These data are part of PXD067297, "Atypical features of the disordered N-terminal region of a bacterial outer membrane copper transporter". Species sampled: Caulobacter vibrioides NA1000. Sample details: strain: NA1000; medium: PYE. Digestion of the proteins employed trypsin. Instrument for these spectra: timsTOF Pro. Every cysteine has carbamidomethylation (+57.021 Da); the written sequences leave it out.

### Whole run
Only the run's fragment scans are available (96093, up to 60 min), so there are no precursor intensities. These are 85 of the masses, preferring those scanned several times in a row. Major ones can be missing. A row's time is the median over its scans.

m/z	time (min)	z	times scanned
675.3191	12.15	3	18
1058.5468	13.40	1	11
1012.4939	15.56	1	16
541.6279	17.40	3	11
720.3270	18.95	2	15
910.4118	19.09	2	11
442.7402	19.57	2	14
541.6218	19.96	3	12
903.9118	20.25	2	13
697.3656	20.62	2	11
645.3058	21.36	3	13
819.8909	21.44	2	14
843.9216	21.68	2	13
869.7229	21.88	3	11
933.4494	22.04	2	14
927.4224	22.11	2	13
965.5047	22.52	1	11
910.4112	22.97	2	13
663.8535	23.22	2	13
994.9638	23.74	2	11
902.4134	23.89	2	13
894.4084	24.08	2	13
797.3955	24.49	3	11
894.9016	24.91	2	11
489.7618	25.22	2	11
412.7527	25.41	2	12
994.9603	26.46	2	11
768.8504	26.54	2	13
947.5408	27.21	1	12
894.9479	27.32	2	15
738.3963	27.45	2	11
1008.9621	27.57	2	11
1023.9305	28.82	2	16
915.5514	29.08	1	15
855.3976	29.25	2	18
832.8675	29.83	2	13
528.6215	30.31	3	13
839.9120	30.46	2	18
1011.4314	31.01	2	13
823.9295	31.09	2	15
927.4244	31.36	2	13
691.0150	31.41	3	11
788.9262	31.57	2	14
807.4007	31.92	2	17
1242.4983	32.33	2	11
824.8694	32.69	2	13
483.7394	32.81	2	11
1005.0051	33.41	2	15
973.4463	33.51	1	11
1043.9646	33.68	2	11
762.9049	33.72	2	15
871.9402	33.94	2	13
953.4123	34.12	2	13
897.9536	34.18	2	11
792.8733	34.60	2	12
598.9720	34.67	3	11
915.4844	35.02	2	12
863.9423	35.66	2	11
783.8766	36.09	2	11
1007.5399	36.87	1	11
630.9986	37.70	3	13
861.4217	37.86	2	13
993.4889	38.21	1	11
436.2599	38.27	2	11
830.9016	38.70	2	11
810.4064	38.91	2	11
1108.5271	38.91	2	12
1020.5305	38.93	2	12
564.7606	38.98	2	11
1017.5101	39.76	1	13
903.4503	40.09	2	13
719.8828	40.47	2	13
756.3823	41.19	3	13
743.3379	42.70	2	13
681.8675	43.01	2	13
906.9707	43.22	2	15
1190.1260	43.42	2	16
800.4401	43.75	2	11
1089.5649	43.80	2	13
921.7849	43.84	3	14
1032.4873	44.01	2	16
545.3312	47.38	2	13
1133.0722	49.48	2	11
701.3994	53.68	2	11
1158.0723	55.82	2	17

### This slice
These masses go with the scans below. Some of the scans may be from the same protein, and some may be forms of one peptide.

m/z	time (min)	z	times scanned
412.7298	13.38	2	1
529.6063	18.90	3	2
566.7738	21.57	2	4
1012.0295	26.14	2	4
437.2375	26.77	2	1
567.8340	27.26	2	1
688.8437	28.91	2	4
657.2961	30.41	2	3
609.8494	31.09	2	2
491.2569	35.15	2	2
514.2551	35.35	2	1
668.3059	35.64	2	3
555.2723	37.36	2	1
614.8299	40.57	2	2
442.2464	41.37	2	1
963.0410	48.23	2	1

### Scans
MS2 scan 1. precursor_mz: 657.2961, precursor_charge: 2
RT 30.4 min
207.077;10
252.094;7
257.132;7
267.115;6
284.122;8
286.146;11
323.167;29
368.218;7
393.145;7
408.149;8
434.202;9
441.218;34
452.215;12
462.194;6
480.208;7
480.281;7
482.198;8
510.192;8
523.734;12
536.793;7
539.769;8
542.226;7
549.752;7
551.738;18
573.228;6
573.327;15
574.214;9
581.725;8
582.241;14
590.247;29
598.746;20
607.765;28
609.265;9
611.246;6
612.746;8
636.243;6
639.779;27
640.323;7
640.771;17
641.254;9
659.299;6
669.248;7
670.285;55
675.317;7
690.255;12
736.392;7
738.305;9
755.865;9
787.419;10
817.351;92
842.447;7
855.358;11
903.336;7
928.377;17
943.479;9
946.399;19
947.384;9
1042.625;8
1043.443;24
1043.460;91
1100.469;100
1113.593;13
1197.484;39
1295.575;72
Identified fragments:
ion	m/z
y3	441.22
y5	670.29
y6	817.35
y7	946.40
y8	1043.44
y9	1100.47
y10^2+	607.77
y7-H2O	928.38
y9-NH3^2+	542.23
y10-NH3	1197.48
y10-H2O^2+	598.75
b5-NH3	480.21
b8-H2O	855.36
int. GPE	284.12
Candidates:
1) VNGPEFNDYMK, probability 99%
Source protein: Alcohol dehydrogenase (CCNA_03181, A0A0H3CCH1)

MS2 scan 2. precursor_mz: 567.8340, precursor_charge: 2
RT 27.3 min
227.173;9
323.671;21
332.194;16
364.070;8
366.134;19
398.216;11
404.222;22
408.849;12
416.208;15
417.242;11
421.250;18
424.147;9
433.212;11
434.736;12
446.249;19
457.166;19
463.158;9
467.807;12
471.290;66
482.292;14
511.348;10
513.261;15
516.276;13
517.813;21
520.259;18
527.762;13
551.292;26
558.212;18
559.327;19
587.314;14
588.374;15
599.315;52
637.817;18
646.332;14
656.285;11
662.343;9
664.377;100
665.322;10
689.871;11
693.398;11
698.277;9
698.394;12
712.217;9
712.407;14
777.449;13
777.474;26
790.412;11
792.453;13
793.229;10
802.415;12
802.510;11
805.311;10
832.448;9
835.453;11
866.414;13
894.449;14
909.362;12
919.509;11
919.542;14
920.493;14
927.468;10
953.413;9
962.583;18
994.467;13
Identified fragments: no assignments
Candidates: unidentified

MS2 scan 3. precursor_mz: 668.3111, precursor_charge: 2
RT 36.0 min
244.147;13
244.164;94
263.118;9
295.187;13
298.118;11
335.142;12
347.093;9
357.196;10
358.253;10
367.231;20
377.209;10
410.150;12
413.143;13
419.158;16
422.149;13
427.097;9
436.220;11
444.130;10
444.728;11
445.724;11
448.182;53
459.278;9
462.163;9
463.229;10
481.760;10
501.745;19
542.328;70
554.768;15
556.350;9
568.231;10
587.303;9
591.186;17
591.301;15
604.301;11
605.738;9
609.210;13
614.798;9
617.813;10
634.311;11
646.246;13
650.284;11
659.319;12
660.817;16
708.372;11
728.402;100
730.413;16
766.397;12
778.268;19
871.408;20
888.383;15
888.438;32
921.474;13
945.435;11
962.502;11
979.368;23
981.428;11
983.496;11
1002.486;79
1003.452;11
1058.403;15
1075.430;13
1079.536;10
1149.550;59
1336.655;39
Identified fragments:
ion	m/z
y2	244.16
y5	542.33
y6	728.40
y7	888.44
y7^2+	444.73
y8	1002.49
y8^2+	501.75
y9	1149.55
b4	448.18
b8	979.37
y7-NH3	871.41
b5-NH3	591.19
b9-NH3	1075.43
int. FNC	422.15
Candidates:
1) GEFNCWGQLPK, probability 99%
Source protein: Alcohol dehydrogenase (CCNA_03181, A0A0H3CCH1)

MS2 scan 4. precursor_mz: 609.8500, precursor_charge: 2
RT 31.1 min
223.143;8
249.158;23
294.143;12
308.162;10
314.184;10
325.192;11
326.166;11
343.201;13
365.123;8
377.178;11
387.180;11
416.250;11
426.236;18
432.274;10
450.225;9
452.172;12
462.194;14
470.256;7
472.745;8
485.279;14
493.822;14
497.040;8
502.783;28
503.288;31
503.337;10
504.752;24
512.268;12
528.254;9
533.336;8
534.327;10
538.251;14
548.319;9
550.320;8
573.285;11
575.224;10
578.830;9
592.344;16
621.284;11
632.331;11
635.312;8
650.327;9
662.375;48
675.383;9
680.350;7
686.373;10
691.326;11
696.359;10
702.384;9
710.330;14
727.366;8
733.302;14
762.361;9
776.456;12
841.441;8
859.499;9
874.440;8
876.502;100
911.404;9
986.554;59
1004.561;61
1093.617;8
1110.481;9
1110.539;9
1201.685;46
Identified fragments:
ion	m/z
y4	432.27
y5	533.34
y6	662.38
y8	876.50
y9	1004.56
y9^2+	502.78
b3	343.20
b6	686.37
y9-H2O	986.55
y10-H2O^2+	550.32
b3-H2O	325.19
b3-NH3	326.17
b4-H2O	426.24
y9^2+ M+1	503.29
Candidates:
1) TIQTLETTALK, probability 99%
Source protein: Alcohol dehydrogenase (CCNA_03181, A0A0H3CCH1)

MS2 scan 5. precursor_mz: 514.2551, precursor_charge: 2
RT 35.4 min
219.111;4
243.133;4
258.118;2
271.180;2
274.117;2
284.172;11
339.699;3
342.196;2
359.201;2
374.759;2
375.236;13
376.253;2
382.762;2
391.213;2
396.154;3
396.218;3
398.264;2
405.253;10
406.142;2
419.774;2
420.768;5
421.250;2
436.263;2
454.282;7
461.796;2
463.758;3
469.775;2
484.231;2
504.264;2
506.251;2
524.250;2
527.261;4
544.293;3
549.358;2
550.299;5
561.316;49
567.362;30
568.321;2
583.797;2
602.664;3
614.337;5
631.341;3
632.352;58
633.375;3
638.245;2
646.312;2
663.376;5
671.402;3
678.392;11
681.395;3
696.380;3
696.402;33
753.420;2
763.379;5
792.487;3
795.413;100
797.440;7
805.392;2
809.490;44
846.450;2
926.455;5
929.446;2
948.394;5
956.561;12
Identified fragments:
ion	m/z
y3	375.24
y4	561.32
y5	632.35
y6	795.41
y7	926.46
b3	396.15
y2-NH3	271.18
y4-NH3	544.29
y5-H2O	614.34
int. WS	274.12
Candidates:
1) TMYAWSIR, probability 99%
Source protein: Alcohol dehydrogenase (CCNA_03181, A0A0H3CCH1)
Probably co-isolated: AFLELGLHK (2+), giving b2 219.11, y2 284.17, y5 567.36, b6 631.34, y6 696.40, y7 809.49, y8 956.56

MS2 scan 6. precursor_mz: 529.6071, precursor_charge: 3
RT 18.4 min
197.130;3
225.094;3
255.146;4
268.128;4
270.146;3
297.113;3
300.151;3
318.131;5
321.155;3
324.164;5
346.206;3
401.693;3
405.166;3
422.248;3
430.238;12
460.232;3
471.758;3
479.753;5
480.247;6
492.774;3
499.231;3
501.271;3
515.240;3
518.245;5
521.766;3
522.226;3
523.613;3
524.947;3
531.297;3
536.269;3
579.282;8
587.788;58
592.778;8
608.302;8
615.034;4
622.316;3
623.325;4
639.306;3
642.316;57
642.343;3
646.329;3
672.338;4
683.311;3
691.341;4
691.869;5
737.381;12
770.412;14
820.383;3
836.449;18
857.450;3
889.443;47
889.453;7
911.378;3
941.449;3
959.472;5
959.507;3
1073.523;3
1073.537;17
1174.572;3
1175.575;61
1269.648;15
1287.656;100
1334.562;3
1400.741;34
Identified fragments:
ion	m/z
y4	430.24
y6	642.32
y7	770.41
y8	857.45
y9^2+	479.75
y10	1073.52
y11	1174.57
y11^2+	587.79
y12	1287.66
y13	1400.74
b3	300.15
b10^2+	521.77
b11^2+	579.28
y2-NH3	255.15
y12-H2O	1269.65
y13-H2O^2+	691.87
int. TDT	318.13
Candidates:
1) GEIITDTSKPDGTPR, probability 99%
Source protein: GDP-L-fucose synthase (fcl, A0A0H3C5H3)

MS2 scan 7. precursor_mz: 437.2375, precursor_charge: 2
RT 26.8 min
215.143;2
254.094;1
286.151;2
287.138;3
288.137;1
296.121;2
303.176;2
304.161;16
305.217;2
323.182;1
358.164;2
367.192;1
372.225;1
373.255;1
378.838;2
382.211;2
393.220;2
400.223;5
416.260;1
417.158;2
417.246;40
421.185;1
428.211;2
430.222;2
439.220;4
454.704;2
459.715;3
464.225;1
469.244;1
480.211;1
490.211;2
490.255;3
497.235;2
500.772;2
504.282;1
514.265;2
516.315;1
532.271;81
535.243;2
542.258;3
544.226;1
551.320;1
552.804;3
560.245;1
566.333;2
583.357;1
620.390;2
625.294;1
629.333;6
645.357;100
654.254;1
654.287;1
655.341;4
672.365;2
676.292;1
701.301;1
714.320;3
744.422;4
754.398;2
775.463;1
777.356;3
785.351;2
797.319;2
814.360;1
Identified fragments:
ion	m/z
y2	304.16
y3	417.25
y4	532.27
y5	645.36
y5^2+	323.18
y6	744.42
y2-H2O	286.15
y2-NH3	287.14
y3-NH3	400.22
y4-H2O	514.27
b4-H2O	439.22
int. DLE	358.16
Candidates:
1) EVLDLER, probability 99%
Source protein: GDP-L-fucose synthase (fcl, A0A0H3C5H3)

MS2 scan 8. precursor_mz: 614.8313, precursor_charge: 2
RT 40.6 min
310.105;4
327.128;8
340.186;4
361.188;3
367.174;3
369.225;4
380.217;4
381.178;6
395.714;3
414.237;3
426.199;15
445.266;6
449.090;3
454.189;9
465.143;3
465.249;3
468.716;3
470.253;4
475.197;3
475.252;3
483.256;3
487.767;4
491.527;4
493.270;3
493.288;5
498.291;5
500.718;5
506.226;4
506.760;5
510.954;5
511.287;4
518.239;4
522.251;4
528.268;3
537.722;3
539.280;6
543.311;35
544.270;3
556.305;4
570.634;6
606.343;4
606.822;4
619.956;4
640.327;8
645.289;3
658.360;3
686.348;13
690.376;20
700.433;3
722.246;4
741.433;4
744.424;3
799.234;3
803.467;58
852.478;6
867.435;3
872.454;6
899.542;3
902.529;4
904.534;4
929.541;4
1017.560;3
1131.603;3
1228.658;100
Identified fragments:
ion	m/z
y5	543.31
y6	690.38
y7	803.47
y8	902.53
y9	1017.56
y10	1131.60
b3	327.13
b4	426.20
b5	539.28
b6	686.35
b3-NH3	310.11
b5-NH3	522.25
a5	511.29
prec	1228.66
int. PLE	340.19
int. DVIF	475.25
Candidates:
1) PNDVIFPLEGK, probability 99%
Source protein: GDP-L-fucose synthase (fcl, A0A0H3C5H3)

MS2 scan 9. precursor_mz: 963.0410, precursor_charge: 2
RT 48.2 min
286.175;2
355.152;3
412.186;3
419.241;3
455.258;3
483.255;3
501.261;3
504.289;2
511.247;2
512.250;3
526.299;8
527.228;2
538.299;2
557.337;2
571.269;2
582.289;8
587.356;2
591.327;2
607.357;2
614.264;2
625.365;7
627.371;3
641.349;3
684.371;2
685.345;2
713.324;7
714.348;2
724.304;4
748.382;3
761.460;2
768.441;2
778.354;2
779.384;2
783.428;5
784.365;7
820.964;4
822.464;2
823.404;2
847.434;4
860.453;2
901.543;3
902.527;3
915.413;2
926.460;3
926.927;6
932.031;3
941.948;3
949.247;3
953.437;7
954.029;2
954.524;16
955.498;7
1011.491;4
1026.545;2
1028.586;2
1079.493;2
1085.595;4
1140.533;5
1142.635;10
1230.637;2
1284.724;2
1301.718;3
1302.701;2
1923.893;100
Identified fragments:
ion	m/z
y3	419.24
y5	591.33
y10	1028.59
y11	1085.60
y12	1142.64
y18^2+	820.96
b5	455.26
b6	526.30
b7	625.37
b9	783.43
b7-H2O	607.36
prec-H2O^2+	954.03
prec-NH3^2+	954.52
int. LAT	286.18
Candidates:
1) GQVVAAVGTGGGAPVLATMLR, probability 90%
Source protein: precorrin-2 dehydrogenase (CCNA_00024, A0A0H3C2J6)
Probably co-isolated: APDAGVAMAMYNLDESIR (2+), giving b6 511.25, b7 582.29, b8 713.32, b9 784.37, y9 1140.53

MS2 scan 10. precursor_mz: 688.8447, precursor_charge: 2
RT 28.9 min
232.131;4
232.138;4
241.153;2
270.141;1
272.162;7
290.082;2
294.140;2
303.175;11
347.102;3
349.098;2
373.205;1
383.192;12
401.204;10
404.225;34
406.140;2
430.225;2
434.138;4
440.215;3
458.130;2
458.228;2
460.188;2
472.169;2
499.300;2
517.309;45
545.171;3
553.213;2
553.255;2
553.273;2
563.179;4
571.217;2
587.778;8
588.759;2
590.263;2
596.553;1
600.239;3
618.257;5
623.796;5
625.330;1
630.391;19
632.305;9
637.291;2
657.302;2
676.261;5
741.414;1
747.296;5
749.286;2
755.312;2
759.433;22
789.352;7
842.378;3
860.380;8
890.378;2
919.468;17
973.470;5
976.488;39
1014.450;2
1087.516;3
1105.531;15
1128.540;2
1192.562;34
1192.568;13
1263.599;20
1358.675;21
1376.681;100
Identified fragments:
ion	m/z
y2	232.14
y3	303.18
y4	404.23
y5	517.31
y6	630.39
y7	759.43
y8	919.47
y9	976.49
y10	1105.53
y10^2+	553.27
y11	1192.56
y12	1263.60
y12^2+	632.31
b3	272.16
b4	401.20
b5	458.23
b6	618.26
b7	747.30
b8	860.38
b9	973.47
y5-H2O	499.30
y7-H2O	741.41
y10-H2O	1087.52
y11-H2O^2+	587.78
y12-NH3^2+	623.80
b4-H2O	383.19
b5-H2O	440.22
b6-H2O	600.24
b8-H2O	842.38
a6	590.26
prec	1376.68
int. CE	290.08
int. EGC	347.10
int. GCEI	460.19
Candidates:
1) LASEGCEILTAGR, probability 99%
Source protein: GDP-L-fucose synthase (fcl, A0A0H3C5H3)

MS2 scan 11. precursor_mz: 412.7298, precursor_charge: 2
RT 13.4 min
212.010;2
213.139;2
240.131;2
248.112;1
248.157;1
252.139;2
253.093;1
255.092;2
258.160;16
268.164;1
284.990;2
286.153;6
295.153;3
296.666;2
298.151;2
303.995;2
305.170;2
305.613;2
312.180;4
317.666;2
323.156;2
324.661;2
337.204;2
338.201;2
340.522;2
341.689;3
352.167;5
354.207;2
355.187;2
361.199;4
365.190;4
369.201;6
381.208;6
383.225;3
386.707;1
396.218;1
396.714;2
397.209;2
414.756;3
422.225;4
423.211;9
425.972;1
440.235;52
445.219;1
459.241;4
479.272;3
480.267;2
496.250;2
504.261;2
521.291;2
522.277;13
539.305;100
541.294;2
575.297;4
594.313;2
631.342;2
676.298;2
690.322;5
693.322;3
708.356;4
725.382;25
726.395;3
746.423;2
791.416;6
Identified fragments:
ion	m/z
y2	312.18
y3	369.20
y4	440.24
y5	539.31
y6	725.38
b2	286.15
y2-NH3	295.15
y3-NH3	352.17
y4-H2O	422.23
y4-NH3	423.21
y5-NH3	522.28
y6-NH3	708.36
a2	258.16
int. VAGH	365.19
Candidates:
1) VWVAGHR, probability 99%
Source protein: GDP-L-fucose synthase (fcl, A0A0H3C5H3)

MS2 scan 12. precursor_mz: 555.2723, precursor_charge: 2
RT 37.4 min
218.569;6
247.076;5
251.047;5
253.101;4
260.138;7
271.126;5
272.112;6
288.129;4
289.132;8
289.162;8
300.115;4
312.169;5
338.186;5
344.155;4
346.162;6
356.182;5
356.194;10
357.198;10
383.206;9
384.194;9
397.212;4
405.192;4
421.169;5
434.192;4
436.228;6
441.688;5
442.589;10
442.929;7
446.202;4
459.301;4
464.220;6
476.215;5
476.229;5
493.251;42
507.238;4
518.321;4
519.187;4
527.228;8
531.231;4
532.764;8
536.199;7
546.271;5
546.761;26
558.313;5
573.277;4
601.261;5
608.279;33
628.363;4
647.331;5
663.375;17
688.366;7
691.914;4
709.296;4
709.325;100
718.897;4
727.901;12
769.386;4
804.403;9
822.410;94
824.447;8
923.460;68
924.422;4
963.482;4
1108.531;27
Identified fragments:
ion	m/z
y2	289.16
y3	436.23
y4	493.25
y5	608.28
y6	709.33
y7	822.41
y8	923.46
y4-NH3	476.23
y6-H2O^2+	346.16
y7-H2O	804.40
b3-H2O	383.21
a2	260.14
prec-H2O^2+	546.27
prec-NH3^2+	546.76
int. TDGF	421.17
Candidates:
1) WTITDGFNR, probability 99%
Source protein: Protein ApaG (apaG, Q9A655)

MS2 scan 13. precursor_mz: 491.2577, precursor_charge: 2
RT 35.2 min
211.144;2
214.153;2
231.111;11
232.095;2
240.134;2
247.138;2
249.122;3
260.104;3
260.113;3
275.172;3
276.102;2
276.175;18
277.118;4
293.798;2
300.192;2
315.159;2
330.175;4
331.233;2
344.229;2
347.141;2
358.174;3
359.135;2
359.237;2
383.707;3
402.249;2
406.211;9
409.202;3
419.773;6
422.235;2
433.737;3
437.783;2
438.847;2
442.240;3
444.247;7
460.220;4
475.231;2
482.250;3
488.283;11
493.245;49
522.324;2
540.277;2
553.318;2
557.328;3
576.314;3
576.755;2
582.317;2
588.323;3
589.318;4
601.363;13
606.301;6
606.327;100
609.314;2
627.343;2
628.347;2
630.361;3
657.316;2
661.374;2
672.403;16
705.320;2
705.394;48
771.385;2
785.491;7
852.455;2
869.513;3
Identified fragments:
ion	m/z
y3	275.17
y4	406.21
y5	493.25
y6	606.33
y7	705.39
y8	852.46
b2	277.12
y5-H2O	475.23
y6-H2O	588.32
b3-H2O	358.17
a2	249.12
prec-H2O^2+	482.25
int. MGA	260.10
int. SMG	276.10
int. VLS	300.19
int. SMGA	347.14
Candidates:
1) EFVLSMGAK, probability 99%
Source protein: Alcohol dehydrogenase (CCNA_03181, A0A0H3CCH1)

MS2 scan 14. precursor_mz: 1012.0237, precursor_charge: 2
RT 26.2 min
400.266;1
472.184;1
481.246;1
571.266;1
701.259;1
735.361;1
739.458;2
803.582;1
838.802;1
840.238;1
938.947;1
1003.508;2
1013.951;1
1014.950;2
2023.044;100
Identified fragments:
ion	m/z
y3	400.27
y6	739.46
b5	571.27
prec-NH3^2+	1003.51
prec	2023.04
Candidates:
1) VNEVEGSGVVGEQPELKPR, probability 60%
Source protein: Protein ApaG (apaG, Q9A655), if the peptide is right

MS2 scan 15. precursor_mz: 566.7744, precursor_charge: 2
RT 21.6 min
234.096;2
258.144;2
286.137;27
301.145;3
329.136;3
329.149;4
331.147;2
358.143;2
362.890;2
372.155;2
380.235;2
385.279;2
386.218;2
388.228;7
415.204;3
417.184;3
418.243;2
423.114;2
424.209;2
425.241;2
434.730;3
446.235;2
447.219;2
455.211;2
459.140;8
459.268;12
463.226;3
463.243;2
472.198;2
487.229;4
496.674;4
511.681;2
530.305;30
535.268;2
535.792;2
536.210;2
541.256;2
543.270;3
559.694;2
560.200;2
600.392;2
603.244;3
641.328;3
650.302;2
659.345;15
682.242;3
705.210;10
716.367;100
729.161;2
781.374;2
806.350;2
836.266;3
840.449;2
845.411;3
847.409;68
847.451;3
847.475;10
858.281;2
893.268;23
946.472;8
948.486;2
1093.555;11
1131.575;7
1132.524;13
Identified fragments:
ion	m/z
y4	388.23
y5	459.27
y6	530.31
y7	659.35
y8	716.37
y9	847.41
y9^2+	424.21
y10	946.47
b3	286.14
b4	417.18
b6	603.24
y7-H2O	641.33
y9-H2O^2+	415.20
a3	258.14
Candidates:
1) DAVMGEAAAAAR, probability 99%
Source protein: precorrin-2 dehydrogenase (CCNA_00024, A0A0H3C2J6)

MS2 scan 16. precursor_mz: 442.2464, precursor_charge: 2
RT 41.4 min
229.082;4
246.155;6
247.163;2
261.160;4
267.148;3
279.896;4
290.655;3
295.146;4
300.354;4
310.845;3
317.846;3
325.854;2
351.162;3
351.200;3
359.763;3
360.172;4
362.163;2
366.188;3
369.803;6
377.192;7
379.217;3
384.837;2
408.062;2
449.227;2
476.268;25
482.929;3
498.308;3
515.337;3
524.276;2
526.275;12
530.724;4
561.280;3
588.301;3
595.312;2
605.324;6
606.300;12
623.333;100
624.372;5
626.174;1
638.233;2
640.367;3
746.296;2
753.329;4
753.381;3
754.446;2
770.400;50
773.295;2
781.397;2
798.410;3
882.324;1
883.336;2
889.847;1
Identified fragments:
ion	m/z
y2	246.16
y3	377.19
y4	476.27
y5	623.33
y6	770.40
b2	261.16
y3-NH3	360.17
y5-NH3	606.30
y6-NH3	753.38
int. FF-CO	267.15
int. FF	295.15
Candidates:
1) IFFVMAR, probability 99%
Source protein: Amino acid transporter (CCNA_00435, A0A0H3C3Q5)

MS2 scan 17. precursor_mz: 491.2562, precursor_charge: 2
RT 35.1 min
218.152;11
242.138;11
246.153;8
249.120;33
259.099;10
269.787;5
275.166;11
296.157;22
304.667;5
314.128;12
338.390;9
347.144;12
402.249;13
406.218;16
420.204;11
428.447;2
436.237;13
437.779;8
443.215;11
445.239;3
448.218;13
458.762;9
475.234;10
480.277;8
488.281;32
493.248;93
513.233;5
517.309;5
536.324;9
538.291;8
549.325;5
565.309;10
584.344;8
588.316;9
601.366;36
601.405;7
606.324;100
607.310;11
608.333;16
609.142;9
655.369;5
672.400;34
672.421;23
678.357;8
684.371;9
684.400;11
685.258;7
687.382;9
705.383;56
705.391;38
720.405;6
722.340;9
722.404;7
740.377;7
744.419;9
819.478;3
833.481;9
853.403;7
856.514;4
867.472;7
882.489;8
The same precursor as scan 13 and at about the same time. The peaks in common include that scan's y3, y4, y5, y6 and y7.
Identified fragments:
ion	m/z
y2	218.15
y3	275.17
y4	406.22
y5	493.25
y6	606.32
y7	705.39
y5-H2O	475.23
y6-H2O	588.32
y7-H2O	687.38
a2	249.12
Candidates:
1) EFVLSMGAK, probability 99%
Source protein: Alcohol dehydrogenase (CCNA_03181, A0A0H3CCH1)

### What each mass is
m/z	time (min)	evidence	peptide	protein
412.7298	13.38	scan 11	VWVAGHR	fcl
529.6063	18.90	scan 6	GEIITDTSKPDGTPR	fcl
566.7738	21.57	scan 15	DAVMGEAAAAAR	precorrin-2 dehydrogenase (A0A0H3C2J6)
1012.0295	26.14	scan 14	VNEVEGSGVVGEQPELKPR (uncertain)	apaG, if the peptide is right
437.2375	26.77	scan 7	EVLDLER	fcl
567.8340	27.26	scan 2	unlabelled	-
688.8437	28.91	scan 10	LASEGCEILTAGR	fcl
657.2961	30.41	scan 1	VNGPEFNDYMK	Alcohol dehydrogenase (A0A0H3CCH1)
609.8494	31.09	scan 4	TIQTLETTALK	Alcohol dehydrogenase (A0A0H3CCH1)
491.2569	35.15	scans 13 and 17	EFVLSMGAK	Alcohol dehydrogenase (A0A0H3CCH1)
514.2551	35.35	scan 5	TMYAWSIR	Alcohol dehydrogenase (A0A0H3CCH1)
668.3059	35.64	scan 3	GEFNCWGQLPK	Alcohol dehydrogenase (A0A0H3CCH1)
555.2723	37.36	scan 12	WTITDGFNR	apaG
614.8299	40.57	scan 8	PNDVIFPLEGK	fcl
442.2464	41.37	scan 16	IFFVMAR	Amino acid transporter (A0A0H3C3Q5)
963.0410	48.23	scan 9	GQVVAAVGTGGGAPVLATMLR	precorrin-2 dehydrogenase (A0A0H3C2J6)

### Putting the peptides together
- Scans 1, 3, 4, 5, 13 and 17: 5 peptides of Alcohol dehydrogenase (CCNA_03181, A0A0H3CCH1). These scans cover residues 2-12, 29-36, 244-252 and 258-279 of its 424 residues.
- Scans 6, 7, 8, 10 and 11: 5 peptides of GDP-L-fucose synthase (fcl, A0A0H3C5H3). These scans cover residues 10-20, 22-28, 39-58 and 274-288 of its 322 residues.
- Scans 9 and 15: 2 peptides of precorrin-2 dehydrogenase (CCNA_00024, A0A0H3C2J6). These scans cover residues 102-122 and 163-174 of its 296 residues.